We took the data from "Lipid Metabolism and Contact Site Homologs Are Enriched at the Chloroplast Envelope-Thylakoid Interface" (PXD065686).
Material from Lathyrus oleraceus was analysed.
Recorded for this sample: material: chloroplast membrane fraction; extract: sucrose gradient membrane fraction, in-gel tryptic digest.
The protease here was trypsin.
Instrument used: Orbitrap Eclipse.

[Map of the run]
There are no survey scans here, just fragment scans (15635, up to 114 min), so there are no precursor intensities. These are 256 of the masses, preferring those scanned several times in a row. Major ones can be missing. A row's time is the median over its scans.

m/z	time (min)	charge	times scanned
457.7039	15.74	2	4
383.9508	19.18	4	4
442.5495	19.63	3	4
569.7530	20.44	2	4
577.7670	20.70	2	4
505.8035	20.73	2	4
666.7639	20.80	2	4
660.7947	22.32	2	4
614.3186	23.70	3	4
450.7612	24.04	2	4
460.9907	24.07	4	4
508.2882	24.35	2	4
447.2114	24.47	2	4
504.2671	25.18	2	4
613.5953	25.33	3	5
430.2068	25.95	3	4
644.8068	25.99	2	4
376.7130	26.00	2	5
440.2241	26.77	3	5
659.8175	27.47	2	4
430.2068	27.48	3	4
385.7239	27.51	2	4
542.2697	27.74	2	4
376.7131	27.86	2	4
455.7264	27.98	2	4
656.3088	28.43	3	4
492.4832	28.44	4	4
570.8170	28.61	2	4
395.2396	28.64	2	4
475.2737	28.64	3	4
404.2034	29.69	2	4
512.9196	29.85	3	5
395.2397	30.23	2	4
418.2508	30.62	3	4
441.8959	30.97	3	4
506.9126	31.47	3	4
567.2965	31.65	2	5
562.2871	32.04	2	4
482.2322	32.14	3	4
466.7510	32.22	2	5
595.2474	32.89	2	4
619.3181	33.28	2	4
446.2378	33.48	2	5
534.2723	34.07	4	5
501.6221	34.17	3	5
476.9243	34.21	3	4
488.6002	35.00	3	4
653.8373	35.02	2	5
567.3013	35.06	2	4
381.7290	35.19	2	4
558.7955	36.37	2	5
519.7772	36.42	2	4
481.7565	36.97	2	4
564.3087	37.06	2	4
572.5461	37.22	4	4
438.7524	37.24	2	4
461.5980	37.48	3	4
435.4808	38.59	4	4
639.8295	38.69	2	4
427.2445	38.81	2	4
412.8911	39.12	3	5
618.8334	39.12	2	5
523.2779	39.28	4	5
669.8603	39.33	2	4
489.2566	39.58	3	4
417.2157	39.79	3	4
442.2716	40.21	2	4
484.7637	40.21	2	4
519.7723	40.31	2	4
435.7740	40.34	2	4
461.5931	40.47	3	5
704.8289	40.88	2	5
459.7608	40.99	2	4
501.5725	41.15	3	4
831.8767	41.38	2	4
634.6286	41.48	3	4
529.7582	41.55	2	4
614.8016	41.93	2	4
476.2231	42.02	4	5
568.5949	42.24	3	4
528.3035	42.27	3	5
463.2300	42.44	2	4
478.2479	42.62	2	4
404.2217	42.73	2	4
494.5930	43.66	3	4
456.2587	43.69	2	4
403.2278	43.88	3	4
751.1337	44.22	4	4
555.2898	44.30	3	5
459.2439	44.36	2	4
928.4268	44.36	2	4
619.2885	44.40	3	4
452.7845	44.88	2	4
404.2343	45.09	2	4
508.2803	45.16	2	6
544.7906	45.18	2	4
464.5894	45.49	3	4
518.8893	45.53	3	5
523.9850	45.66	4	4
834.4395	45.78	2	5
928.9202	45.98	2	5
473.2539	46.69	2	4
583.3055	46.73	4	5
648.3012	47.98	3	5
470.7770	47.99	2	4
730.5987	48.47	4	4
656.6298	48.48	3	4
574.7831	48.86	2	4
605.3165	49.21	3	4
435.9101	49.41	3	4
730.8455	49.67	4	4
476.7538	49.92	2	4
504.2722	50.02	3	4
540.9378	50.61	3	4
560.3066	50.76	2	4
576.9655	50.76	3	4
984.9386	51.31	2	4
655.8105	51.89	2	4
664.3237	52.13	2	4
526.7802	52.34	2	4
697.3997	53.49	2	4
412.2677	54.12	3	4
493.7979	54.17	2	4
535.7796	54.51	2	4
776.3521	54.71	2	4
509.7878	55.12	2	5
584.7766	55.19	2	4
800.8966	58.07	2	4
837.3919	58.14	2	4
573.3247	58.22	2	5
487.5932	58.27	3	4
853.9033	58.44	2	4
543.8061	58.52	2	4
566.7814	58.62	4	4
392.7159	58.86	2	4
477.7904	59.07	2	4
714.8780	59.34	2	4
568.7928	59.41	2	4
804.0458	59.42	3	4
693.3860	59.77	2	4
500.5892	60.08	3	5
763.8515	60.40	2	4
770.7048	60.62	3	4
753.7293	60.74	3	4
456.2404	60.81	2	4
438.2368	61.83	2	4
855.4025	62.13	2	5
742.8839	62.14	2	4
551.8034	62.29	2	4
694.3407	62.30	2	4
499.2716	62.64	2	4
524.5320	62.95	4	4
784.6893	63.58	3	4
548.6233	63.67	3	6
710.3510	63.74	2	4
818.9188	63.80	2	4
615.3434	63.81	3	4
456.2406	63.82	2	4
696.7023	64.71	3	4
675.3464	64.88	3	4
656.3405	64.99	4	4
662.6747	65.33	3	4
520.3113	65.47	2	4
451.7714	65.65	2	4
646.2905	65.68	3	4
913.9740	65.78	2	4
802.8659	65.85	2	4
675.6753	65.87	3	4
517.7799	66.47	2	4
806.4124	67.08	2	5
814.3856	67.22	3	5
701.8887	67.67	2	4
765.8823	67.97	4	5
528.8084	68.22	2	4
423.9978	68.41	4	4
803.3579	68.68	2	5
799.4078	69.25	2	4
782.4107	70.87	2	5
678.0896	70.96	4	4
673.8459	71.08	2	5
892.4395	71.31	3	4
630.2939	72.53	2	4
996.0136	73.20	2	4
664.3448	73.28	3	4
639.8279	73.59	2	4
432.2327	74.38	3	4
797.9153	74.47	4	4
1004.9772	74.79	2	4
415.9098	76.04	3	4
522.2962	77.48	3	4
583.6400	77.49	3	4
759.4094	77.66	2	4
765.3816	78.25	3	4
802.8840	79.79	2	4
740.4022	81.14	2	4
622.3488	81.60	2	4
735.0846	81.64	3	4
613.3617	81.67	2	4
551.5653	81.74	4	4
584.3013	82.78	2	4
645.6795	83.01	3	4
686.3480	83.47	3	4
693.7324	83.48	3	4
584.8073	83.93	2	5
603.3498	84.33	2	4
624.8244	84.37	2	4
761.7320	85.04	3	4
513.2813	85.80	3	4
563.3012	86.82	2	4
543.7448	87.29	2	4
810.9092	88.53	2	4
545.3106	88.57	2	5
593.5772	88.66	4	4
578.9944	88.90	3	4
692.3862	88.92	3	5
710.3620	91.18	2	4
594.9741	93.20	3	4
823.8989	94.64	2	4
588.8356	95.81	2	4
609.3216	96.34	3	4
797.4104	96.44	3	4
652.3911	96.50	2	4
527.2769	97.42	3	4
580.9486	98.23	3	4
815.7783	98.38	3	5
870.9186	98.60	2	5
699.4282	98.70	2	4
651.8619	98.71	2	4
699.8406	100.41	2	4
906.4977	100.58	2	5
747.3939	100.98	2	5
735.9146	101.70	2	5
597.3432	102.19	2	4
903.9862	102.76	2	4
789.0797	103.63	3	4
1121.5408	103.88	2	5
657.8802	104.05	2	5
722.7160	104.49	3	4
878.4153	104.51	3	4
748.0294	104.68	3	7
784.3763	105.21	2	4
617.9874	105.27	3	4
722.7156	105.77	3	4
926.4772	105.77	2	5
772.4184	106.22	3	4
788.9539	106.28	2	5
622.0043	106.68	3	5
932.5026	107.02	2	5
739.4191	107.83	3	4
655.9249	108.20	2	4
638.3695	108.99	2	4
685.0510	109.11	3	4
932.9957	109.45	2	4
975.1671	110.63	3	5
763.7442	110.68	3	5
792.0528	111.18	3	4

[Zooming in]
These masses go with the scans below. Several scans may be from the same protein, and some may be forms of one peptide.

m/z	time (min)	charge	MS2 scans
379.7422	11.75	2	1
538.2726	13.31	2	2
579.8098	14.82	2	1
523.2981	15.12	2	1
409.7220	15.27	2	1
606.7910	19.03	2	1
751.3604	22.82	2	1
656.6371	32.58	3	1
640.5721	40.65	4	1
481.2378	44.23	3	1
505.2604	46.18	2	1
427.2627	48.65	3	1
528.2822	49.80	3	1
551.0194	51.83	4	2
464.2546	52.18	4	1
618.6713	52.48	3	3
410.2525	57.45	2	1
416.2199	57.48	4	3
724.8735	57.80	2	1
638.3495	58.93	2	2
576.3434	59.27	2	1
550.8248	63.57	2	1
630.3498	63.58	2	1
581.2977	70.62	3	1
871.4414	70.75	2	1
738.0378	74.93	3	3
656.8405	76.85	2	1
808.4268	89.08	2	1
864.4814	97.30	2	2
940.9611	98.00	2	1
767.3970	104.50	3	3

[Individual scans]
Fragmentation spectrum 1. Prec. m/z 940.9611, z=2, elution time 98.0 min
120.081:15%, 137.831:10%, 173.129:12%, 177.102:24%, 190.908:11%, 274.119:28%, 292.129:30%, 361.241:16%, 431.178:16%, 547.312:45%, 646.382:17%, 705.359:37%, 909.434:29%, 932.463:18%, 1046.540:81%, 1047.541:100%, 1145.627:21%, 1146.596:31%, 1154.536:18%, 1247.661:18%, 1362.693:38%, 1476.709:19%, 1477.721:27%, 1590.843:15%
Matched peaks:
- 361.241: y3+
- 547.312: y5+
- 646.382: y6+
- 1046.540: y10+
- 1145.627: y11+
- 1476.709: y14+
- 292.129: b3+
- 274.119: b3-H2O+
- 177.102: a2+
- 932.463: p-NH3++
- 431.178: int. SIDD
- 120.081: immonium F
- 1047.541: y10+ M+1
- 1477.721: y14+ M+1
Peptide call: GFSIDDTVGEDVVGELTK
Match probability: 90%
Lower-ranked matches: none
From: Phosphotransferase (KIW84_070475, A0A9D4VGX1)

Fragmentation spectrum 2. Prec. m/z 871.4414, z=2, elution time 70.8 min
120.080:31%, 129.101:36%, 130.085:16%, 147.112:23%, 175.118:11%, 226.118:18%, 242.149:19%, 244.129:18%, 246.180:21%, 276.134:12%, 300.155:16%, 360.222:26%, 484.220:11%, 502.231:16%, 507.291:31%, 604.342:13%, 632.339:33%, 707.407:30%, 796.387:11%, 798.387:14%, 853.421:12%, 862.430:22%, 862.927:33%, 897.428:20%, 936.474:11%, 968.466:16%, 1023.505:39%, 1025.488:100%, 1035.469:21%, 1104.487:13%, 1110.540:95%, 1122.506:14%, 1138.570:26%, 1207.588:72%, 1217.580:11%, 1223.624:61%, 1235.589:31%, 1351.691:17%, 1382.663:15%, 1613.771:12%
Matched peaks:
- 147.112: y1+
- 246.180: y2+
- 360.222: y3+
- 507.291: y4+
- 707.407: y6+
- 936.474: y8+
- 1023.505: y9+
- 1110.540: y10+
- 1223.624: y11+
- 1351.691: y12+
- 1613.771: y14+
- 244.129: b2+
- 632.339: b5+
- 1035.469: b9+
- 1122.506: b10+
- 1235.589: b11+
- 1382.663: b12+
- 798.387: b14++
- 129.101: y1-H2O+
- 130.085: y1-NH3+
- 226.118: b2-H2O+
- 502.231: b4-NH3+
- 1104.487: b10-H2O+
- 1217.580: b11-H2O+
- 604.342: a5+
- 1207.588: a11+
- 862.430: p-H2O++
- 862.927: p-NH3++
- 242.149: int. QL
- 276.134: int. FQ
- 120.080: immonium F
Peptide call: KDFQLSSNDSLFNVK
Match probability: 99%
Lower-ranked matches: none
From: Uncharacterized protein (KIW84_057316, A0A9D5ANP0)

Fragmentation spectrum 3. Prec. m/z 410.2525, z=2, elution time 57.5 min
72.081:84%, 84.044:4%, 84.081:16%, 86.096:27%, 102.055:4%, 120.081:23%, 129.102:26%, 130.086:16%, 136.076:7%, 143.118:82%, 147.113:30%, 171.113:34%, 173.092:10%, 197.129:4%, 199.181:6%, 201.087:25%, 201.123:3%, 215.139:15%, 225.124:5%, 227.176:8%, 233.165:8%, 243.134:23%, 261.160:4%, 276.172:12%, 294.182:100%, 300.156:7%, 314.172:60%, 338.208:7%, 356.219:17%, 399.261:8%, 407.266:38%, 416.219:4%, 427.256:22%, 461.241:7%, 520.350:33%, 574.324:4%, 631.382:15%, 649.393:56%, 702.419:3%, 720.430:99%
Matched peaks:
- 147.113: y1+
- 294.182: y2+
- 407.266: y3+
- 520.350: y4+
- 649.393: y5+
- 720.430: y6+
- 171.113: b2+
- 300.156: b3+
- 129.102: y1-H2O+
- 130.086: y1-NH3+
- 276.172: y2-H2O+
- 631.382: y5-H2O+
- 702.419: y6-H2O+
- 143.118: a2+
- 173.092: int. AE-CO
- 199.181: int. LL-CO
- 201.087: int. AE
- 215.139: int. EL-CO
- 225.124: int. EL-H2O
- 227.176: int. LL
- 233.165: int. LF-CO
- 243.134: int. EL
- 261.160: int. LF
- 314.172: int. AEL
- 338.208: int. ELL-H2O
- 356.219: int. ELL
- 427.256: int. AELL
- 72.081: immonium V
- 84.044: immonium E-H2O
- 84.081: immonium K-NH3
- 86.096: immonium L/I
- 102.055: immonium E
- 120.081: immonium F
Peptide call: VAELLFK
Match probability: 99%
Lower-ranked matches: none
From: Rhodanese-like domain-containing protein 4A, chloroplastic (KIW84_033341, A0A9D4Y122)

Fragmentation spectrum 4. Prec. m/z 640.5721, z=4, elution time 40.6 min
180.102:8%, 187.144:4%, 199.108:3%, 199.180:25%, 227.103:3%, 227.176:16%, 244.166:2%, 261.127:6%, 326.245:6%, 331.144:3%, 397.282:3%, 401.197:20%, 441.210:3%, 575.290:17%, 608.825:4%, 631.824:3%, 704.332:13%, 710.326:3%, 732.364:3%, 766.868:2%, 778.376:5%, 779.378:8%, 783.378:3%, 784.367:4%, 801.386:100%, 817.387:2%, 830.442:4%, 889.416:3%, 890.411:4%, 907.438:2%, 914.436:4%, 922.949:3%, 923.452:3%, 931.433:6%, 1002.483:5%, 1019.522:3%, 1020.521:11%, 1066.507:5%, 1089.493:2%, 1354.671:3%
Matched peaks:
- 575.290: y5+
- 704.332: y6+
- 801.386: y7+
- 401.197: y7++
- 1354.671: y12+
- 922.949: y17++
- 778.376: y22+++
- 227.176: b2+
- 326.245: b3+
- 397.282: b4+
- 783.378: y7-H2O+
- 784.367: y7-NH3+
- 914.436: y17-NH3++
- 199.180: a2+
- 199.108: int. PT
- 227.103: int. PE
- 331.144: int. VAC[Carbamidomethyl]
- 441.210: int. PTQN
- 923.452: y17++ M+1
Peptide call: IIVAC[Carbamidomethyl]SAGGTM[Oxidation]KPTQNLPEGQQSR
Match probability: 90%
Lower-ranked matches: none
From: Rhodanese domain-containing protein (KIW84_052314, A0A9D4WPK6)

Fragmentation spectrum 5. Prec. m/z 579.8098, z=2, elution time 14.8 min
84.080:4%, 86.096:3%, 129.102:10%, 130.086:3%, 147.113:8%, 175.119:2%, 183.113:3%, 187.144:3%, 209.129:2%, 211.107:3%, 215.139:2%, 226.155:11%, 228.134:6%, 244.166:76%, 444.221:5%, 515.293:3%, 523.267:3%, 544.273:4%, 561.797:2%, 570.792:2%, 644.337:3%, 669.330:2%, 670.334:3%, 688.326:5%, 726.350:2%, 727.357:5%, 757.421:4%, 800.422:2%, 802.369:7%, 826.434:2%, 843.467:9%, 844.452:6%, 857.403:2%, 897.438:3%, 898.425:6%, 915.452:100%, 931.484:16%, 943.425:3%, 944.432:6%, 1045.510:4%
Matched peaks:
- 147.113: y1+
- 244.166: y2+
- 515.293: y4+
- 757.421: y6+
- 844.452: y7+
- 931.484: y8+
- 523.267: y9++
- 228.134: b2+
- 800.422: b7+
- 915.452: b8+
- 129.102: y1-H2O+
- 130.086: y1-NH3+
- 226.155: y2-H2O+
- 826.434: y7-H2O+
- 211.107: b2-NH3+
- 897.438: b8-H2O+
- 898.425: b8-NH3+
- 84.080: immonium K-NH3
- 86.096: immonium L/I
Peptide call: LNSSLERDPK
Match probability: 99%
Lower-ranked matches: none
From: SLH domain-containing protein (KIW84_022914, A0A9D4YFH8)

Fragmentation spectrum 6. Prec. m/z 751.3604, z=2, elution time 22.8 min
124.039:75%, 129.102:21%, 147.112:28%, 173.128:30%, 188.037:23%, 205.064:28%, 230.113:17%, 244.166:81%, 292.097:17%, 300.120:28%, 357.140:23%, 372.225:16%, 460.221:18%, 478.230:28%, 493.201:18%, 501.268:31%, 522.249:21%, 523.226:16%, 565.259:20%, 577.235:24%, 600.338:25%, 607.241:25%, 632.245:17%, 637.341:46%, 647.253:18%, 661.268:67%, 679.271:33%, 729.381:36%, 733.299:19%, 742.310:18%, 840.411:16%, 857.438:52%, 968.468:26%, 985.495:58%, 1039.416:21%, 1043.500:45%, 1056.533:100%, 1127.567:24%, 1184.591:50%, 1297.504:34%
Matched peaks:
- 147.112: y1+
- 244.166: y2+
- 372.225: y3+
- 501.268: y4+
- 600.338: y5+
- 729.381: y6+
- 857.438: y7+
- 985.495: y8+
- 1056.533: y9+
- 1127.567: y10+
- 1184.591: y11+
- 129.102: y1-H2O+
- 840.411: y7-NH3+
- 968.468: y8-NH3+
- 300.120: b3-H2O+
- 357.140: b4-H2O+
- 230.113: int. TGA
Peptide call: DTTGAAQQEVEQPK
Match probability: 99%
Lower-ranked matches: none
From: Protein disulfide-isomerase (KIW84_052612, A0A9D4WP68)

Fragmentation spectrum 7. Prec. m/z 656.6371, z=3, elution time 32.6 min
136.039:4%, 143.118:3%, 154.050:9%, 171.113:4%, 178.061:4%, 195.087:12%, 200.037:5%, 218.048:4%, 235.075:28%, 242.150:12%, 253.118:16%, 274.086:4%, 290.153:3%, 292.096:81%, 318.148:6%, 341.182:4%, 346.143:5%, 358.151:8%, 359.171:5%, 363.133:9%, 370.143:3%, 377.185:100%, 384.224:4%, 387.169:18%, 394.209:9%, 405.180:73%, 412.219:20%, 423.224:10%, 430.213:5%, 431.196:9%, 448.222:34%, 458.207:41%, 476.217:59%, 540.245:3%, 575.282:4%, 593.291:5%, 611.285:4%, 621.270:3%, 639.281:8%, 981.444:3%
Matched peaks: no assignments
Peptide call: no reliable match

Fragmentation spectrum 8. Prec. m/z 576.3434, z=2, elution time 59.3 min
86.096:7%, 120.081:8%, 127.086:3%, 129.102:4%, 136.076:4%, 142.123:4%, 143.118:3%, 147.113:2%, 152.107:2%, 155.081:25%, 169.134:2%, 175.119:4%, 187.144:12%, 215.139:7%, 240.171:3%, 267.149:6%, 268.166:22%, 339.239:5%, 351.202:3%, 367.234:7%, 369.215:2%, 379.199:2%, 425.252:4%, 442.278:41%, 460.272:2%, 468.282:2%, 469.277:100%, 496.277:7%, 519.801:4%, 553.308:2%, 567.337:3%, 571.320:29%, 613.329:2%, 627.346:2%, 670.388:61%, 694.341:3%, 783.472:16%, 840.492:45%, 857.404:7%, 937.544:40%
Matched peaks:
- 175.119: y1+
- 442.278: y4+
- 571.320: y5+
- 670.388: y6+
- 783.472: y7+
- 840.492: y8+
- 937.544: y9+
- 469.277: y9++
- 519.801: y10++
- 215.139: b2+
- 369.215: b4+
- 425.252: y4-NH3+
- 553.308: y5-H2O+
- 460.272: y9-H2O++
- 351.202: b4-H2O+
- 187.144: a2+
- 567.337: p-H2O++
- 127.086: int. PG-CO
- 155.081: int. PG
- 268.166: int. PGI
- 367.234: int. PGIV
- 496.277: int. PGIVE
- 86.096: immonium L/I
Peptide call: LTPGIVEPGLR
Match probability: 99%
Lower-ranked matches: none
From: Uncharacterized protein (KIW84_015369, A0A9D5BQC6)

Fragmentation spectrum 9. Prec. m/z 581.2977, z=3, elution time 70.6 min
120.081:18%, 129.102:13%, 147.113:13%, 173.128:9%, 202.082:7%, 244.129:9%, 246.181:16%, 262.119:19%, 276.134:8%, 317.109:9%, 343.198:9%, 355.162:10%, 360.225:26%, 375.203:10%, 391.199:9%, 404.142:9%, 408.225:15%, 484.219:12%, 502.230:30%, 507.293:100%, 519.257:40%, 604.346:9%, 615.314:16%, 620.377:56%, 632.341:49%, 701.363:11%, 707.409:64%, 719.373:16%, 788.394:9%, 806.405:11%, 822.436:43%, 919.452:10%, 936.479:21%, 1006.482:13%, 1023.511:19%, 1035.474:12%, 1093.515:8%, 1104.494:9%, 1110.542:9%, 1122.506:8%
Same neutral mass as scan 2, at another charge and at about the same time. Recurring here: scan 2's y1+, y2+, y3+, y4+, y6+, y8+, y9+ and y10+.
Matched peaks:
- 147.113: y1+
- 246.181: y2+
- 360.225: y3+
- 507.293: y4+
- 620.377: y5+
- 707.409: y6+
- 822.436: y7+
- 936.479: y8+
- 1023.511: y9+
- 1110.542: y10+
- 244.129: b2+
- 391.199: b3+
- 519.257: b4+
- 632.341: b5+
- 719.373: b6+
- 806.405: b7+
- 1035.474: b9+
- 1122.506: b10+
- 129.102: y1-H2O+
- 343.198: y3-NH3+
- 919.452: y8-NH3+
- 1006.482: y9-NH3+
- 1093.515: y10-NH3+
- 502.230: b4-NH3+
- 615.314: b5-NH3+
- 701.363: b6-H2O+
- 788.394: b7-H2O+
- 1104.494: b10-H2O+
- 604.346: a5+
- 202.082: int. SN
- 262.119: int. FN
- 276.134: int. FQ
- 317.109: int. SND
- 375.203: int. LFN
- 404.142: int. SSND
- 120.081: immonium F
Peptide call: KDFQLSSNDSLFNVK
Match probability: 99%
Lower-ranked matches: none
From: Uncharacterized protein (KIW84_057316, A0A9D5ANP0)

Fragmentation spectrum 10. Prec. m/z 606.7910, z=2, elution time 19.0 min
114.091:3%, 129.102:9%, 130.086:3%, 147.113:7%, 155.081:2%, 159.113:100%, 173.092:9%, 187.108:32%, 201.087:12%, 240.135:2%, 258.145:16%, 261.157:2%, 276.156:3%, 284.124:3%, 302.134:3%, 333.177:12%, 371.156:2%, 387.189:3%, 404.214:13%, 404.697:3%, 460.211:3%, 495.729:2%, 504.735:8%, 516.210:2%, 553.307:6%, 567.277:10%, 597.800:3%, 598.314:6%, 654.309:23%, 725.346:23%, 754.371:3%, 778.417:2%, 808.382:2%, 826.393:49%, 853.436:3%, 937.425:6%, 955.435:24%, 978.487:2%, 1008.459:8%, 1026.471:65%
Matched peaks:
- 147.113: y1+
- 276.156: y2+
- 333.177: y3+
- 404.214: y4+
- 567.277: y5+
- 654.309: y6+
- 725.346: y7+
- 826.393: y8+
- 955.435: y9+
- 1026.471: y10+
- 187.108: b2+
- 258.145: b3+
- 387.189: b4+
- 937.425: b10+
- 129.102: y1-H2O+
- 130.086: y1-NH3+
- 808.382: y8-H2O+
- 404.697: y8-H2O++
- 1008.459: y10-H2O+
- 504.735: y10-H2O++
- 240.135: b3-H2O+
- 159.113: a2+
- 155.081: int. TA-H2O
- 173.092: int. TA
- 201.087: int. AE
- 284.124: int. AET-H2O
- 302.134: int. AET
Peptide call: SVAETASYAGEK
Match probability: 99%
Lower-ranked matches: none
From: Mechanosensitive ion channel MscS domain-containing protein (KIW84_045320, A0A9D4XK46)

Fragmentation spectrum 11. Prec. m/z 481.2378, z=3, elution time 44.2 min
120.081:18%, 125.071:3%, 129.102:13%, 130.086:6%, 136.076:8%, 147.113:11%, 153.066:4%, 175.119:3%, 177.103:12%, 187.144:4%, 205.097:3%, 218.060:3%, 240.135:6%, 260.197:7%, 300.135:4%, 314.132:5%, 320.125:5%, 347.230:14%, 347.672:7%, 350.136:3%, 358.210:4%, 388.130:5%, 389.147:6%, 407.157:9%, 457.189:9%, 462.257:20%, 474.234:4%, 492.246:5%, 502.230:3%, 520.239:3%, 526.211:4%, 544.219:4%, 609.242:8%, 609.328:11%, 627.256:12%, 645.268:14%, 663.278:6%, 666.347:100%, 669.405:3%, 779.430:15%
Matched peaks:
- 147.113: y1+
- 260.197: y2+
- 347.230: y3+
- 462.257: y4+
- 609.328: y5+
- 666.347: y6+
- 779.430: y7+
- 663.278: b6+
- 129.102: y1-H2O+
- 130.086: y1-NH3+
- 240.135: b2-H2O+
- 457.189: b4-H2O+
- 544.219: b5-H2O+
- 645.268: b6-H2O+
- 177.103: int. GF-CO
- 205.097: int. GF
- 218.060: int. C[Carbamidomethyl]G
- 320.125: int. GFD
- 350.136: int. FDS
- 407.157: int. GFDS
- 120.081: immonium F
Peptide call: EKC[Carbamidomethyl]GSTLGFDSLK
Match probability: 99%
Lower-ranked matches: none
From: Uncharacterized protein (KIW84_057316, A0A9D5ANP0)

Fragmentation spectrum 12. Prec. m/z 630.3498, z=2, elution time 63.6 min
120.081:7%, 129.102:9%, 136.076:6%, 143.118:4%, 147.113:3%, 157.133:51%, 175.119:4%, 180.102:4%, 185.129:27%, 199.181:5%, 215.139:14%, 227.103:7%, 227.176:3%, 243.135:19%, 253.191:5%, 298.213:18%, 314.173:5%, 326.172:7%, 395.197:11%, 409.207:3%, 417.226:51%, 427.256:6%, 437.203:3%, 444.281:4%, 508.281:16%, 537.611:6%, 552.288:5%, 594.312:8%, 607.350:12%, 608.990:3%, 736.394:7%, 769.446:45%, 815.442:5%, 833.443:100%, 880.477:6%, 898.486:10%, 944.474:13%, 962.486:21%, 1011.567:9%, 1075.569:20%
Matched peaks:
- 147.113: y1+
- 395.197: y3+
- 508.281: y4+
- 607.350: y5+
- 736.394: y6+
- 833.443: y7+
- 417.226: y7++
- 962.486: y8+
- 1075.569: y9+
- 185.129: b2+
- 298.213: b3+
- 427.256: b4+
- 129.102: y1-H2O+
- 444.281: y4-CH4SO+
- 769.446: y7-CH4SO+
- 815.442: y7-H2O+
- 898.486: y8-CH4SO+
- 944.474: y8-H2O+
- 1011.567: y9-CH4SO+
- 157.133: a2+
- 199.181: int. II-CO
- 215.139: int. IE-CO
- 227.103: int. EP
- 227.176: int. II
- 243.135: int. IE
- 326.172: int. PEV
Peptide call: AIIEPEVLM[Oxidation]TK
Match probability: 99%
Lower-ranked matches: none
From: non-specific serine/threonine protein kinase (KIW84_043319, A0A9D4XEW3)

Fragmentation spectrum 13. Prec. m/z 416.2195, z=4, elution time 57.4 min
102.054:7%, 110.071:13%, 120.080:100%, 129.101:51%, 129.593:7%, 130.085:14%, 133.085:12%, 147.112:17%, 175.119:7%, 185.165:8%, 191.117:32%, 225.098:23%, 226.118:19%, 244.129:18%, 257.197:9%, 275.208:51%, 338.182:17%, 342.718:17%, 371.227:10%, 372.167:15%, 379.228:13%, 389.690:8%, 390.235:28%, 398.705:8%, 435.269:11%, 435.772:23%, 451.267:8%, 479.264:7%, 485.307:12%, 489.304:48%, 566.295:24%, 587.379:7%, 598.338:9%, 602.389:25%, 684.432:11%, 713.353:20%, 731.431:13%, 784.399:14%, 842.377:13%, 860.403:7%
Matched peaks:
- 147.112: y1+
- 275.208: y2+
- 390.235: y3+
- 489.304: y4+
- 602.389: y5+
- 731.431: y6+
- 784.399: b7+
- 129.101: y1-H2O+
- 130.085: y1-NH3+
- 257.197: y2-H2O+
- 129.593: y2-NH3++
- 191.117: a2+
- 225.098: int. SH
- 244.129: int. DK
- 338.182: int. SHL
- 372.167: int. FSH
- 451.267: int. SHLL
- 479.264: int. HLLD
- 102.054: immonium E
- 110.071: immonium H
- 120.080: immonium F
Peptide call: AFSHLLDM[Oxidation]ELVDKK
Match probability: 99%
Lower-ranked matches: none
From: Uncharacterized protein (KIW84_057316, A0A9D5ANP0)

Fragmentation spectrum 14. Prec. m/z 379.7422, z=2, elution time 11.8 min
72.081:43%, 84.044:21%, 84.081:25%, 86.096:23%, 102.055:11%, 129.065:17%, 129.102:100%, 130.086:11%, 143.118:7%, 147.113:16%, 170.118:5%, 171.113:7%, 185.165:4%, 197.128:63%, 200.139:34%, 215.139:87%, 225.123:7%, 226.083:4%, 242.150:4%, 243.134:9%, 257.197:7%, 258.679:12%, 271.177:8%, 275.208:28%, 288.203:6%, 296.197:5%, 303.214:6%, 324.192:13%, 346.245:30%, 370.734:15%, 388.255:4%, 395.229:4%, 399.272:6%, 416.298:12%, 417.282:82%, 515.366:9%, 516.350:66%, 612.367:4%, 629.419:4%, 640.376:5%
Matched peaks:
- 147.113: y1+
- 275.208: y2+
- 346.245: y3+
- 417.282: y4+
- 516.350: y5+
- 258.679: y5++
- 243.134: b2+
- 612.367: b6+
- 129.102: y1-H2O+
- 130.086: y1-NH3+
- 257.197: y2-H2O+
- 399.272: y4-H2O+
- 225.123: b2-H2O+
- 324.192: b3-H2O+
- 395.229: b4-H2O+
- 102.055: a1+
- 215.139: a2+
- 370.734: p-H2O++
- 143.118: int. VA-CO
- 171.113: int. VA
- 200.139: int. AK
- 242.150: int. VAA
- 271.177: int. AAK
- 72.081: immonium V
- 84.044: immonium E-H2O
- 84.081: immonium K-NH3
- 86.096: immonium L/I
Peptide call: EIVAAKK
Match probability: 99%
Lower-ranked matches: none
From: 16 kDa subunit of oxygen evolving system of photosystem II (psbQ, Q7Y1T5)

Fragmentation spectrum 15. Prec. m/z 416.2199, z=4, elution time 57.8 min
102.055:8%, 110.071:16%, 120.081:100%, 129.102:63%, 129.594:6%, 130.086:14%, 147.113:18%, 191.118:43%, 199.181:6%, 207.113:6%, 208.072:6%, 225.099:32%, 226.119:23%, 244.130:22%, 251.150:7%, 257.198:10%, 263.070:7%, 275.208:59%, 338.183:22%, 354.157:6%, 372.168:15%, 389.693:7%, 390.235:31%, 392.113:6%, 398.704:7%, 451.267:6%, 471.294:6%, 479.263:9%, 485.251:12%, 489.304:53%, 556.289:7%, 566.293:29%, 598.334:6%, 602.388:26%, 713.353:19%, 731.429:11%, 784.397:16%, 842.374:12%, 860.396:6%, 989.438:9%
The same precursor as scan 13 and at about the same time. Recurring here: that scan's b7+, y1+, y2+, y3+, y4+, y5+ and y6+.
Matched peaks:
- 147.113: y1+
- 275.208: y2+
- 390.235: y3+
- 489.304: y4+
- 602.388: y5+
- 731.429: y6+
- 556.289: b5+
- 784.397: b7+
- 129.102: y1-H2O+
- 130.086: y1-NH3+
- 257.198: y2-H2O+
- 129.594: y2-NH3++
- 471.294: y4-H2O+
- 191.118: a2+
- 225.099: int. SH
- 244.130: int. DK
- 251.150: int. HL
- 263.070: int. DM[Oxidation]
- 338.183: int. SHL
- 354.157: int. FSH-H2O
- 372.168: int. FSH
- 392.113: int. DM[Oxidation]E
- 451.267: int. SHLL
- 479.263: int. HLLD
- 485.251: int. FSHL
- 102.055: immonium E
- 110.071: immonium H
- 120.081: immonium F
Peptide call: AFSHLLDM[Oxidation]ELVDKK
Match probability: 99%
Lower-ranked matches: none
From: Uncharacterized protein (KIW84_057316, A0A9D5ANP0)

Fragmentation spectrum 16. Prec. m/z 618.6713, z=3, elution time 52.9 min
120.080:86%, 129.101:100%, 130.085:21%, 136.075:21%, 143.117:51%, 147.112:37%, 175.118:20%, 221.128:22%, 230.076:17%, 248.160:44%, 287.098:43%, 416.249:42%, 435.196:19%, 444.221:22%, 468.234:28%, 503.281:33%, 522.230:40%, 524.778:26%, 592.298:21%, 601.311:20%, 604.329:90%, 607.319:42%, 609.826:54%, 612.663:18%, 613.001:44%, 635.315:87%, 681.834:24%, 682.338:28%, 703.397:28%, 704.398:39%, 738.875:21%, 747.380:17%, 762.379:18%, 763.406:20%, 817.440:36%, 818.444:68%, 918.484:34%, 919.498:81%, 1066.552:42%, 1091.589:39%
Matched peaks:
- 147.112: y1+
- 248.160: y2+
- 1091.589: y11+
- 435.196: b3+
- 522.230: b4+
- 635.315: b5+
- 763.406: b6+
- 468.234: b8++
- 747.380: b14++
- 129.101: y1-H2O+
- 130.085: y1-NH3+
- 681.834: b13-H2O++
- 607.319: a5+
- 612.663: p-H2O+++
- 230.076: int. GDG
- 136.075: immonium Y
- 682.338: b13-H2O++ M+1
Peptide call: RYDSIKGDGSSITLLTK
Match probability: 99%
Lower-ranked matches: none
From: Uncharacterized protein (KIW84_057316, A0A9D5ANP0)
Probably mixed in: GIFTNVTSPTAK/2 at m/z 618.34, with y4+ 416.249, y5+ 503.281, y6+ 604.329, y7+ 703.397, y8+ 817.440, y9+ 918.484

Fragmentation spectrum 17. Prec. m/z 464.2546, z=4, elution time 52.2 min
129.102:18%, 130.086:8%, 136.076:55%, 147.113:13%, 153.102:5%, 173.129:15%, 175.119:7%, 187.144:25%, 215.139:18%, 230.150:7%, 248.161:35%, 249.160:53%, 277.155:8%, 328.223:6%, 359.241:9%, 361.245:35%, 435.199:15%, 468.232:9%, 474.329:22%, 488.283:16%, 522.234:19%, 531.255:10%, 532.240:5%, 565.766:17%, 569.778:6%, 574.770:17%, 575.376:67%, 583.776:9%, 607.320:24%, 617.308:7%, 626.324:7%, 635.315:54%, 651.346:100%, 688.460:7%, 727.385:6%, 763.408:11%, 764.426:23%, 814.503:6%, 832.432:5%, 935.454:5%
The same neutral mass as scan 16, at another charge. The peaks in common include scan 16's b3+, b4+, b5+, b6+, b8++, y1+ and y2+.
Matched peaks:
- 147.113: y1+
- 248.161: y2+
- 361.245: y3+
- 474.329: y4+
- 575.376: y5+
- 688.460: y6+
- 435.199: b3+
- 522.234: b4+
- 635.315: b5+
- 763.408: b6+
- 935.454: b8+
- 468.232: b8++
- 583.776: b11++
- 129.102: y1-H2O+
- 130.086: y1-NH3+
- 230.150: y2-H2O+
- 617.308: b5-H2O+
- 531.255: b10-H2O++
- 574.770: b11-H2O++
- 607.320: a5+
- 187.144: int. IT-CO
- 215.139: int. IT
- 328.223: int. ITL
- 136.076: immonium Y
Peptide call: RYDSIKGDGSSITLLTK
Match probability: 99%
Lower-ranked matches: none
From: Uncharacterized protein (KIW84_057316, A0A9D5ANP0)

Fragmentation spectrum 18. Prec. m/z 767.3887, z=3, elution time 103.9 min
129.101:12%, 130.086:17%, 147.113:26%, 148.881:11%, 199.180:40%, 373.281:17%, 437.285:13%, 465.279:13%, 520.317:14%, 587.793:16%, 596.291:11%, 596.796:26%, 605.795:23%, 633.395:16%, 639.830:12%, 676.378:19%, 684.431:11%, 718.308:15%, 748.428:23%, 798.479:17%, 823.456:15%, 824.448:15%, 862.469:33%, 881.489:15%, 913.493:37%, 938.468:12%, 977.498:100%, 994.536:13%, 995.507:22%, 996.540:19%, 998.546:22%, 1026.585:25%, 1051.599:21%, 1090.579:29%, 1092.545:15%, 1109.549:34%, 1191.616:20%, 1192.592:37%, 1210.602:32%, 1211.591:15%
Matched peaks: no assignments
Peptide call: no confident match
A peptide near this m/z would explain some peaks: IITHPNFNGNTLDNDIM[Oxidation]LIK/3 at m/z 767.06, with y1+ 147.113, y3+ 373.281, b4+ 465.279, y4+ 520.317, b6+ 676.378, y6+ 748.428, y7+ 862.469, y8+ 977.498, y9+ 1090.579

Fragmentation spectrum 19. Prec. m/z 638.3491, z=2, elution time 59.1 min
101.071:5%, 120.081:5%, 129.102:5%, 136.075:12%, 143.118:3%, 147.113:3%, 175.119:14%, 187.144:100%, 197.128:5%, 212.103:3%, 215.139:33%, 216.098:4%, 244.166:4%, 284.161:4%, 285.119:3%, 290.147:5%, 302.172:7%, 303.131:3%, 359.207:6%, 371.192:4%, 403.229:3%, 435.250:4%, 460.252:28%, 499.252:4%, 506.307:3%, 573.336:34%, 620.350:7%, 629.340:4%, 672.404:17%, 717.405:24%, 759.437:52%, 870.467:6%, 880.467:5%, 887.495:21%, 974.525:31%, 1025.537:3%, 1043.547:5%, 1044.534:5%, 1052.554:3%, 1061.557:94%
Matched peaks:
- 175.119: y1+
- 290.147: y2+
- 403.229: y3+
- 460.252: y4+
- 573.336: y5+
- 672.404: y6+
- 759.437: y7+
- 887.495: y8+
- 974.525: y9+
- 1061.557: y10+
- 215.139: b2+
- 302.172: b3+
- 870.467: y8-NH3+
- 435.250: y8-H2O++
- 1043.547: y10-H2O+
- 1044.534: y10-NH3+
- 197.128: b2-H2O+
- 284.161: b3-H2O+
- 371.192: b4-H2O+
- 499.252: b5-H2O+
- 187.144: a2+
- 629.340: p-H2O++
- 216.098: int. SQ
- 285.119: int. SSQ-H2O
- 303.131: int. SSQ
- 101.071: immonium Q
Peptide call: TLSSQSVLGLDR
Match probability: 99%
Lower-ranked matches: none
From: Mechanosensitive ion channel MscS domain-containing protein (KIW84_045320, A0A9D4XK46)

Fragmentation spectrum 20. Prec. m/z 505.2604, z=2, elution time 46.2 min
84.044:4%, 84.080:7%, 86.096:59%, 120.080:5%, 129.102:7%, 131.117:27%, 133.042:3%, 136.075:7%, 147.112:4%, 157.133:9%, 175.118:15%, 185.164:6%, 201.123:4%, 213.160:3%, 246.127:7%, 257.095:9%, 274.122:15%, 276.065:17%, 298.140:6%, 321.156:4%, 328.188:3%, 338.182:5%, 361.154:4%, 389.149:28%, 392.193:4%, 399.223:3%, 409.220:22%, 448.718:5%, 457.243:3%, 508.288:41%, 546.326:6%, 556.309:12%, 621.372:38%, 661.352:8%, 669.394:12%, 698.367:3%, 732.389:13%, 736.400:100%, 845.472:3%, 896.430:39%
Matched peaks:
- 175.118: y1+
- 338.182: y2+
- 409.220: y3+
- 508.288: y4+
- 621.372: y5+
- 736.400: y6+
- 896.430: y7+
- 448.718: y7++
- 274.122: b2+
- 389.149: b3+
- 321.156: y2-NH3+
- 392.193: y3-NH3+
- 246.127: a2+
- 361.154: a3+
- 185.164: int. IV-CO
- 213.160: int. IV
- 276.065: int. C[Carbamidomethyl]D
- 328.188: int. DIV
- 399.223: int. DIVA
- 86.096: immonium L/I
- 133.042: immonium C(cam)
- 136.075: immonium Y
Peptide call: LC[Carbamidomethyl]DIVAYR
Match probability: 99%
Lower-ranked matches: none
From: Phosphotransferase (KIW84_070475, A0A9D4VGX1)
Probably mixed in: KQAEVLLADGQLTK/3 at m/z 505.29, with y1+ 147.112, b4+ 457.243, y5+ 546.326, b5+ 556.309, y6+ 661.352, b6+ 669.394, y7+ 732.389, y8+ 845.472

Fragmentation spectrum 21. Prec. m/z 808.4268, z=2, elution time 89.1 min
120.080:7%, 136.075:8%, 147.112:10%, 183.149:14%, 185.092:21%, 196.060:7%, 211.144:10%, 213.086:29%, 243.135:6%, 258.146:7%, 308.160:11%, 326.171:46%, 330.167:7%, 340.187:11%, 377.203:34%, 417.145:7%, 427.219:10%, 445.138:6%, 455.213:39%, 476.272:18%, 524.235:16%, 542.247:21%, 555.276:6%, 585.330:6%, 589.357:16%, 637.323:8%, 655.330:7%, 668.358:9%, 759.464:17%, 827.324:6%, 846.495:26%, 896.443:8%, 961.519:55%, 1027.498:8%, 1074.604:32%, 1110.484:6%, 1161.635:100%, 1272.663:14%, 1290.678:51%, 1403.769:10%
Matched peaks:
- 147.112: y1+
- 377.203: y3+
- 476.272: y4+
- 589.357: y5+
- 759.464: y7+
- 846.495: y8+
- 961.519: y9+
- 1074.604: y10+
- 1161.635: y11+
- 1290.678: y12+
- 1403.769: y13+
- 213.086: b2+
- 326.171: b3+
- 455.213: b4+
- 542.247: b5+
- 655.330: b6+
- 1027.498: b10+
- 258.146: y2-H2O+
- 1272.663: y12-H2O+
- 308.160: b3-H2O+
- 524.235: b5-H2O+
- 637.323: b6-H2O+
- 185.092: a2+
- 427.219: a4+
- 183.149: int. PL-CO
- 211.144: int. PL
- 243.135: int. LE
- 330.167: int. LES
- 340.187: int. PLE
Peptide call: DPLESIDSGLLVTEK
Match probability: 99%
Lower-ranked matches: none
From: Mg-protoporphyrin IX chelatase (ChlI, G9FRT5)

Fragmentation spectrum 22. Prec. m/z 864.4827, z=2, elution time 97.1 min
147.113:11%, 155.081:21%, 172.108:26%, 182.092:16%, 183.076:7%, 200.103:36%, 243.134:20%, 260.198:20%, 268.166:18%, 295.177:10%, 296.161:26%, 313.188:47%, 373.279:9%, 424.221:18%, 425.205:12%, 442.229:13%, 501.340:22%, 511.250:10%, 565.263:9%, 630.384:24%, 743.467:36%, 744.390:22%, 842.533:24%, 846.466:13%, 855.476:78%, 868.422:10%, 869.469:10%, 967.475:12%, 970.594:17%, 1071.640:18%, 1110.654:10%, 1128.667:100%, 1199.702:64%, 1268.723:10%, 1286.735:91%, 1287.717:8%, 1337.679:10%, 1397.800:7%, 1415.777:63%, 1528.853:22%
Matched peaks:
- 147.113: y1+
- 260.198: y2+
- 373.279: y3+
- 501.340: y4+
- 630.384: y5+
- 743.467: y6+
- 842.533: y7+
- 970.594: y8+
- 1071.640: y9+
- 1128.667: y10+
- 1199.702: y11+
- 1286.735: y12+
- 1415.777: y13+
- 1528.853: y14+
- 200.103: b2+
- 313.188: b3+
- 442.229: b4+
- 1110.654: y10-H2O+
- 1268.723: y12-H2O+
- 182.092: b2-H2O+
- 183.076: b2-NH3+
- 295.177: b3-H2O+
- 296.161: b3-NH3+
- 424.221: b4-H2O+
- 425.205: b4-NH3+
- 511.250: b5-H2O+
- 868.422: b9-H2O+
- 967.475: b10-H2O+
- 1337.679: b13-H2O+
- 172.108: a2+
- 855.476: p-H2O++
- 243.134: int. IE
Peptide call: QAIESAGTQVLEQILK
Match probability: 99%
Lower-ranked matches: none
From: Uncharacterized protein (KIW84_062968, A0A9D4W8E9)

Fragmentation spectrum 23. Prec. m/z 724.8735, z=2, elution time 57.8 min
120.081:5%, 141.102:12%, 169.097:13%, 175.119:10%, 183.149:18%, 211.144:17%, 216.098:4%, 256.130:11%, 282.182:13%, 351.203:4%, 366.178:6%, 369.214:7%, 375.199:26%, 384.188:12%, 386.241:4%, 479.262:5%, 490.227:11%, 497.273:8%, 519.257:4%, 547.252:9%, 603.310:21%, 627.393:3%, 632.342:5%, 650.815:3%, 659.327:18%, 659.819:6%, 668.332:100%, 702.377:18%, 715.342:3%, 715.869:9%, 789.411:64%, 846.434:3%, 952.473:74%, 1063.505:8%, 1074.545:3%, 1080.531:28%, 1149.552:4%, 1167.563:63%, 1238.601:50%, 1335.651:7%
Matched peaks:
- 175.119: y1+
- 375.199: y3+
- 490.227: y4+
- 603.310: y5+
- 702.377: y6+
- 789.411: y7+
- 952.473: y8+
- 1080.531: y9+
- 1167.563: y10+
- 1238.601: y11+
- 1335.651: y12+
- 668.332: y12++
- 211.144: b2+
- 282.182: b3+
- 369.214: b4+
- 497.273: b5+
- 846.434: b8+
- 1074.545: b10+
- 1063.505: y9-NH3+
- 1149.552: y10-H2O+
- 659.327: y12-H2O++
- 659.819: y12-NH3++
- 351.203: b4-H2O+
- 479.262: b5-H2O+
- 183.149: a2+
- 715.869: p-H2O++
- 141.102: int. PA-CO
- 169.097: int. PA
- 216.098: int. SQ
- 256.130: int. PAS
- 384.188: int. PASQ
- 547.252: int. PASQY
Peptide call: LPASQYSVLDAER
Match probability: 99%
Lower-ranked matches: none
From: Uncharacterized protein (KIW84_062968, A0A9D4W8E9)

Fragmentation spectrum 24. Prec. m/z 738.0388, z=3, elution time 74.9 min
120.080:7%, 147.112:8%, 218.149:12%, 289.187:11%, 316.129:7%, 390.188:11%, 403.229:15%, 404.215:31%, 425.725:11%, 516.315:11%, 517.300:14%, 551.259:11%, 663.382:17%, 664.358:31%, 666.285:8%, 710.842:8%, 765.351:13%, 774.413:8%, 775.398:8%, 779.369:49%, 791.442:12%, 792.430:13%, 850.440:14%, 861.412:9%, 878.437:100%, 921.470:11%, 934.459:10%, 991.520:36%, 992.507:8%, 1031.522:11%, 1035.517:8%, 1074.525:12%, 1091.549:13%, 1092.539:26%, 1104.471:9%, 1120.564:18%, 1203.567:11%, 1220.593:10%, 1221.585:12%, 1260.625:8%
Matched peaks: no assignments
Peptide call: no confident match
A peptide near this m/z would explain some peaks: LGEHNIDVLEGNEQFINAAK/3 at m/z 737.71, with y1+ 147.112, y2+ 218.149, y3+ 289.187, y4+ 403.229, y5+ 516.315, b5+ 551.259, y6+ 663.382, b7+ 779.369, y7+ 791.442, b8+ 878.437, b9+ 991.520, y10+ 1091.549, b10+ 1120.564, y11+ 1220.593

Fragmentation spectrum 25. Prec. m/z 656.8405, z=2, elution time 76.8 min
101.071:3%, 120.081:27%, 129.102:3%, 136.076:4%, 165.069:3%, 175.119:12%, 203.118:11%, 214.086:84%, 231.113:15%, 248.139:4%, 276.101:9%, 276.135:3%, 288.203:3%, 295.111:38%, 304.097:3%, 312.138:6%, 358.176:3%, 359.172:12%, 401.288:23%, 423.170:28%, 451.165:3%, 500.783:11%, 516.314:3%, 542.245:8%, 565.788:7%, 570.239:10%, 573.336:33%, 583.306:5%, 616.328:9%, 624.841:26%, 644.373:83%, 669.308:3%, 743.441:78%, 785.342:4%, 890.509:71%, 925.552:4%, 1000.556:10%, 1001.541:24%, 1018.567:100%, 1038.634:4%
Matched peaks:
- 175.119: y1+
- 288.203: y2+
- 401.288: y3+
- 516.314: y4+
- 573.336: y5+
- 644.373: y6+
- 743.441: y7+
- 890.509: y8+
- 1018.567: y9+
- 583.306: y10++
- 295.111: b2+
- 423.170: b3+
- 570.239: b4+
- 669.308: b5+
- 1000.556: y9-H2O+
- 1001.541: y9-NH3+
- 500.783: y9-H2O++
- 231.113: b2-CH4SO+
- 359.172: b3-CH4SO+
- 542.245: a4+
- 624.841: p-CH4SO++
- 248.139: int. QF-CO
- 276.101: int. M[Oxidation]Q
- 276.135: int. QF
- 101.071: immonium Q
- 120.081: immonium F
Peptide call: FM[Oxidation]QFVAGDLIR
Match probability: 99%
Lower-ranked matches: none
From: (S)-ureidoglycine aminohydrolase cupin domain-containing protein (KIW84_064325, A0A9D4W9W9)

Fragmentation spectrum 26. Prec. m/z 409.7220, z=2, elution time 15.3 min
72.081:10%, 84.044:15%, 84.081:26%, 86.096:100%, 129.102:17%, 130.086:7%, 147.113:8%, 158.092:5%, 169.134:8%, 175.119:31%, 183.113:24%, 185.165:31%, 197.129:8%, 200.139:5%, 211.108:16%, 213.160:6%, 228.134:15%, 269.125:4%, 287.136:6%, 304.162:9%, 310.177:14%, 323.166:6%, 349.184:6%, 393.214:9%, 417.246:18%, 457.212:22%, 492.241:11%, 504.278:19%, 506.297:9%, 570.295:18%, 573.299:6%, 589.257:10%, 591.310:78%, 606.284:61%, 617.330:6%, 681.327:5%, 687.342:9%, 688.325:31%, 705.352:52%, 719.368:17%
Against scan 5, this peptide measures about 340.18 Da lighter. Recurring here: that scan's b2+. Shifted by that mass: that scan's y4+ to 175.119 (y1+ here), y6+ to 417.246 (y3+ here), y7+ to 504.278 (y4+ here), y8+ to 591.310 (y5+ here).
Matched peaks:
- 175.119: y1+
- 304.162: y2+
- 417.246: y3+
- 504.278: y4+
- 591.310: y5+
- 705.352: y6+
- 228.134: b2+
- 158.092: y1-NH3+
- 287.136: y2-NH3+
- 573.299: y5-H2O+
- 687.342: y6-H2O+
- 688.325: y6-NH3+
- 211.108: b2-NH3+
- 200.139: a2+
- 84.044: immonium E-H2O
- 86.096: immonium L/I
Peptide call: LNSSLER
Match probability: 99%
Lower-ranked matches: none
From: SLH domain-containing protein (KIW84_022914, A0A9D4YFH8)

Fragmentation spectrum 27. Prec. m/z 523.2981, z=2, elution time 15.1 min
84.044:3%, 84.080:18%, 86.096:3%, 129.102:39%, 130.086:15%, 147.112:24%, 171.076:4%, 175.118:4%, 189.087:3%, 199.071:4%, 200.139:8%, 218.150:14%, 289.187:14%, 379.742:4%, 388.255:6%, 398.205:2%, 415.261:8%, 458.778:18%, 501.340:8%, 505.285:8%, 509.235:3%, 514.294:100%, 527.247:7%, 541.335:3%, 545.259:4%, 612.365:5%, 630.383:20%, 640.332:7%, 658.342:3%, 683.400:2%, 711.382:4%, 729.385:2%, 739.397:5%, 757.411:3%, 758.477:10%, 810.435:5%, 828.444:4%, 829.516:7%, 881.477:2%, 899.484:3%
Matched peaks:
- 147.112: y1+
- 218.150: y2+
- 289.187: y3+
- 388.255: y4+
- 501.340: y5+
- 630.383: y6+
- 758.477: y7+
- 379.742: y7++
- 829.516: y8+
- 415.261: y8++
- 458.778: y9++
- 545.259: b5+
- 658.342: b6+
- 757.411: b7+
- 828.444: b8+
- 899.484: b9+
- 129.102: y1-H2O+
- 130.086: y1-NH3+
- 200.139: y2-H2O+
- 199.071: b2-H2O+
- 398.205: b4-H2O+
- 527.247: b5-H2O+
- 640.332: b6-H2O+
- 739.397: b7-H2O+
- 810.435: b8-H2O+
- 881.477: b9-H2O+
- 189.087: a2+
- 514.294: p-H2O++
- 84.044: immonium E-H2O
- 84.080: immonium K-NH3
- 86.096: immonium L/I
Peptide call: ESAKEIVAAK
Match probability: 99%
Lower-ranked matches: none
From: 16 kDa subunit of oxygen evolving system of photosystem II (psbQ, Q7Y1T5)

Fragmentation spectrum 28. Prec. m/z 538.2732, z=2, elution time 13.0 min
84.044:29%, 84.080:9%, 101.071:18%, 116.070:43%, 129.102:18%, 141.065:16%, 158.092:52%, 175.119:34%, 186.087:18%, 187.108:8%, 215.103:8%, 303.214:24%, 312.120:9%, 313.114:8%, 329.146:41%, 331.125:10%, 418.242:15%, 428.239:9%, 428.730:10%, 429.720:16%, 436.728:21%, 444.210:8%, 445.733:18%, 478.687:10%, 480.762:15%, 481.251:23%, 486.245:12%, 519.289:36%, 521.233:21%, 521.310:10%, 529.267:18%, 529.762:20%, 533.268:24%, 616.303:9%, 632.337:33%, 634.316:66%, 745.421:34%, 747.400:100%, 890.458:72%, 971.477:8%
Matched peaks:
- 175.119: y1+
- 418.242: y3+
- 533.268: y4+
- 632.337: y5+
- 745.421: y6+
- 480.762: y8++
- 331.125: b3+
- 444.210: b4+
- 158.092: y1-NH3+
- 428.239: y7-H2O++
- 428.730: y7-NH3++
- 313.114: b3-H2O+
- 529.267: p-H2O++
- 529.762: p-NH3++
- 84.044: immonium Q-NH3
- 84.080: immonium K-NH3
- 101.071: immonium Q
Peptide call: DSQLVDKDR
Match probability: 99%
Lower-ranked matches: none
From: PORR domain-containing protein (KIW84_030158, A0A9D5AYY2)

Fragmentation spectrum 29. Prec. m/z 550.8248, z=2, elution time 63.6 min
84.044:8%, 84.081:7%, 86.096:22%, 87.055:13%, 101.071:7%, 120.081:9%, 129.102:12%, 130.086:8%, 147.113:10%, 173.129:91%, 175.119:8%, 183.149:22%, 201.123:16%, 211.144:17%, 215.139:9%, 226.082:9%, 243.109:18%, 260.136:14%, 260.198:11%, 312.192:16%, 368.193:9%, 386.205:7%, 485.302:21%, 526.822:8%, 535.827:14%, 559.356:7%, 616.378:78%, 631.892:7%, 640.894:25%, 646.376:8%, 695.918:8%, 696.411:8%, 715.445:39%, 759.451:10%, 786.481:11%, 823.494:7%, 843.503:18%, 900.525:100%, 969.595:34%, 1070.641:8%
Matched peaks:
- 175.119: y1+
- 559.356: y5+
- 616.378: y6+
- 715.445: y7+
- 786.481: y8+
- 843.503: y9+
- 900.525: y10+
- 201.123: b2+
- 386.205: b5+
- 368.193: b5-H2O+
- 173.129: a2+
- 215.139: int. LT
- 86.096: immonium L/I
Peptide call: SLGGAVGAVLTR
Match probability: 99%
Lower-ranked matches: none
From: Alpha/beta hydrolase domain-containing protein wav2 (KIW84_040619, A0A9D4XAI6)
Probably mixed in: AGNQPLTPLLKEEIK/3 at m/z 550.99, with y1+ 147.113, b3+ 243.109, y2+ 260.198, y5+ 646.376, y8+ 969.595, y9+ 1070.641

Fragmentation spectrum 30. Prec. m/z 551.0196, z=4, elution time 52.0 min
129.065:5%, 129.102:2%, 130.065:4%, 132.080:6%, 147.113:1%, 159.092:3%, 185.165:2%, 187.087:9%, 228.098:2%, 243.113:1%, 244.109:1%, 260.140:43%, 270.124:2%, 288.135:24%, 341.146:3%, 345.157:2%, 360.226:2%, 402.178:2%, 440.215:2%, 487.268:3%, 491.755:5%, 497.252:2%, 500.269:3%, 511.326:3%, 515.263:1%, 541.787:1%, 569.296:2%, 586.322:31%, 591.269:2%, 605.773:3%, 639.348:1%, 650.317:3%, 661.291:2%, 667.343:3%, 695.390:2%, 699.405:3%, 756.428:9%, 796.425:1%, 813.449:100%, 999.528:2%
Matched peaks: no assignments
Peptide call: no reliable match
A peptide near this m/z would explain some peaks: TWGGLPENVK/2 at m/z 550.79, with y1+ 147.113, b2+ 288.135, b3+ 345.157, y3+ 360.226, b4+ 402.178, b5+ 515.263, y5+ 586.322, y6+ 699.405, y7+ 756.428, y8+ 813.449, y9+ 999.528

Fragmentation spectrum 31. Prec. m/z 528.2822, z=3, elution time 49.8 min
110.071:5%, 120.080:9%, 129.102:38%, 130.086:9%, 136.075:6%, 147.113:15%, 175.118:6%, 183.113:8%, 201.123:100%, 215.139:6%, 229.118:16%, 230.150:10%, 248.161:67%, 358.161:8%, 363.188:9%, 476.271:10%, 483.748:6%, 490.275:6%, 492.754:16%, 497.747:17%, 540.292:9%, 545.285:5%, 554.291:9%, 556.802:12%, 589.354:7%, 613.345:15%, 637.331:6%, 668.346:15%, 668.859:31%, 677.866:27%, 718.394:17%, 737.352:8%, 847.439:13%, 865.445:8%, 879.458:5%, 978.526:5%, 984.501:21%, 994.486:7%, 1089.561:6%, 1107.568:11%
Matched peaks:
- 147.113: y1+
- 248.161: y2+
- 363.188: y3+
- 476.271: y4+
- 589.354: y5+
- 718.394: y6+
- 847.439: y7+
- 984.501: y8+
- 492.754: y8++
- 556.802: y9++
- 613.345: y10++
- 677.866: y11++
- 229.118: b2+
- 358.161: b3+
- 865.445: b7+
- 994.486: b8+
- 497.747: b8++
- 1107.568: b9+
- 554.291: b9++
- 668.346: b11++
- 129.102: y1-H2O+
- 130.086: y1-NH3+
- 230.150: y2-H2O+
- 483.748: y8-H2O++
- 668.859: y11-H2O++
- 1089.561: b9-H2O+
- 545.285: b9-H2O++
- 201.123: a2+
- 110.071: immonium H
Peptide call: DLELKHEEILDTK
Match probability: 99%
Lower-ranked matches: none
From: SLH domain-containing protein (KIW84_022914, A0A9D4YFH8)

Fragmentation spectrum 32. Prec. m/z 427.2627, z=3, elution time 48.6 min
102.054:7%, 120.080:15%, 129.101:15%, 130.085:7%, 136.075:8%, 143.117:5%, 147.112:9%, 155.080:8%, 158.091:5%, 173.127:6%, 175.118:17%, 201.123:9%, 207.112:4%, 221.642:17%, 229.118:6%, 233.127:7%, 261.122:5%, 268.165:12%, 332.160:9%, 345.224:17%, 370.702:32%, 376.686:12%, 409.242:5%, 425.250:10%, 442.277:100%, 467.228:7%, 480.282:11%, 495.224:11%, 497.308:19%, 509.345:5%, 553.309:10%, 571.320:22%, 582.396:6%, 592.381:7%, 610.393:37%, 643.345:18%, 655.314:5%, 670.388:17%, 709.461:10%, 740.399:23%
Against scan 8, the neutral mass is about 128.09 Da heavier. Recurring here: scan 8's y1+, y4+, y5+ and y6+. Shifted by that mass: that scan's b4+ to 497.308 (b5+ here).
Matched peaks:
- 175.118: y1+
- 345.224: y3+
- 442.277: y4+
- 221.642: y4++
- 571.320: y5+
- 670.388: y6+
- 497.308: b5+
- 610.393: b6+
- 709.461: b7+
- 158.091: y1-NH3+
- 425.250: y4-NH3+
- 553.309: y5-H2O+
- 480.282: b5-NH3+
- 592.381: b6-H2O+
- 582.396: a6+
- 155.080: int. PG
- 201.123: int. VE-CO
- 229.118: int. VE
- 268.165: int. PGI
- 102.054: immonium E
Peptide call: KLTPGIVEPGLR
Match probability: 99%
Lower-ranked matches: none
From: Uncharacterized protein (KIW84_015369, A0A9D5BQC6)

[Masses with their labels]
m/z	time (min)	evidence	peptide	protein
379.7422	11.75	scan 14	EIVAAKK	psbQ
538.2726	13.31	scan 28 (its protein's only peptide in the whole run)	DSQLVDKDR	PORR domain-containing protein (A0A9D5AYY2) (rests on one peptide)
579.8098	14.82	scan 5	LNSSLERDPK	SLH domain-containing protein (A0A9D4YFH8)
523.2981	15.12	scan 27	ESAKEIVAAK	psbQ
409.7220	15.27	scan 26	LNSSLER	SLH domain-containing protein (A0A9D4YFH8)
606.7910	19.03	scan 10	SVAETASYAGEK	Mechanosensitive ion channel MscS domain-containing protein (A0A9D4XK46)
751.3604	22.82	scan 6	DTTGAAQQEVEQPK	Protein disulfide-isomerase (A0A9D4WP68)
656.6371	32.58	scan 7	not assigned	-
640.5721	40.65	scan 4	IIVAC[Carbamidomethyl]SAGGTM[Oxidation]KPTQNLPEGQQSR	Rhodanese domain-containing protein (A0A9D4WPK6)
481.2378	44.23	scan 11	EKC[Carbamidomethyl]GSTLGFDSLK	Uncharacterized protein (A0A9D5ANP0)
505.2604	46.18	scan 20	LC[Carbamidomethyl]DIVAYR	Phosphotransferase (A0A9D4VGX1)
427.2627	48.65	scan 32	KLTPGIVEPGLR	Uncharacterized protein (A0A9D5BQC6)
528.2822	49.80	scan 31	DLELKHEEILDTK	SLH domain-containing protein (A0A9D4YFH8)
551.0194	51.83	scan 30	not assigned	-
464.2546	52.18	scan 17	RYDSIKGDGSSITLLTK	Uncharacterized protein (A0A9D5ANP0)
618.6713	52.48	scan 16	RYDSIKGDGSSITLLTK	Uncharacterized protein (A0A9D5ANP0)
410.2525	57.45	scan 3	VAELLFK	Rhodanese-like domain-containing protein 4A, chloroplastic (A0A9D4Y122)
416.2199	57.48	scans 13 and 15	AFSHLLDM[Oxidation]ELVDKK	Uncharacterized protein (A0A9D5ANP0)
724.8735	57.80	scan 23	LPASQYSVLDAER	Uncharacterized protein (A0A9D4W8E9)
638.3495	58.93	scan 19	TLSSQSVLGLDR	Mechanosensitive ion channel MscS domain-containing protein (A0A9D4XK46)
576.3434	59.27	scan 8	LTPGIVEPGLR	Uncharacterized protein (A0A9D5BQC6)
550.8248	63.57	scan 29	SLGGAVGAVLTR	Alpha/beta hydrolase domain-containing protein wav2 (A0A9D4XAI6)
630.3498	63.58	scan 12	AIIEPEVLM[Oxidation]TK	non-specific serine/threonine protein kinase (A0A9D4XEW3)
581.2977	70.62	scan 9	KDFQLSSNDSLFNVK	Uncharacterized protein (A0A9D5ANP0)
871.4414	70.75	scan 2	KDFQLSSNDSLFNVK	Uncharacterized protein (A0A9D5ANP0)
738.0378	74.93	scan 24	not assigned	-
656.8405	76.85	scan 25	FM[Oxidation]QFVAGDLIR	(S)-ureidoglycine aminohydrolase cupin domain-containing protein (A0A9D4W9W9)
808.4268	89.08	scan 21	DPLESIDSGLLVTEK	ChlI
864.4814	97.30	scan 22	QAIESAGTQVLEQILK	Uncharacterized protein (A0A9D4W8E9)
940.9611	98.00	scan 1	GFSIDDTVGEDVVGELTK	Phosphotransferase (A0A9D4VGX1)
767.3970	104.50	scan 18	not assigned	-

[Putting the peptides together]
- Scans 1 and 20: 2 peptides of Phosphotransferase (KIW84_070475, A0A9D4VGX1). These scans cover residues 196-213 and 398-405 of its 498 residues.
- Scans 2, 9, 11, 13, 15, 16 and 17: 4 peptides of Uncharacterized protein (KIW84_057316, A0A9D5ANP0). These scans cover residues 107-120, 341-353, 381-395 and 475-491 of its 493 residues.
- Scans 5, 26 and 31: 3 peptides of SLH domain-containing protein (KIW84_022914, A0A9D4YFH8). These scans cover residues 184-193 and 471-483 of its 527 residues.
- Scans 8 and 32: 2 peptides of Uncharacterized protein (KIW84_015369, A0A9D5BQC6). These scans cover residues 574-585 of its 614 residues.
- Scans 10 and 19: 2 peptides of Mechanosensitive ion channel MscS domain-containing protein (KIW84_045320, A0A9D4XK46). These scans cover residues 157-168 and 306-317 of its 536 residues.
- Scans 14 and 27: 2 peptides of 16 kDa subunit of oxygen evolving system of photosystem II (psbQ, Q7Y1T5). These scans cover residues 139-149 of its 234 residues.
- Scans 22 and 23: 2 peptides of Uncharacterized protein (KIW84_062968, A0A9D4W8E9). These scans cover residues 53-65 and 169-184 of its 216 residues.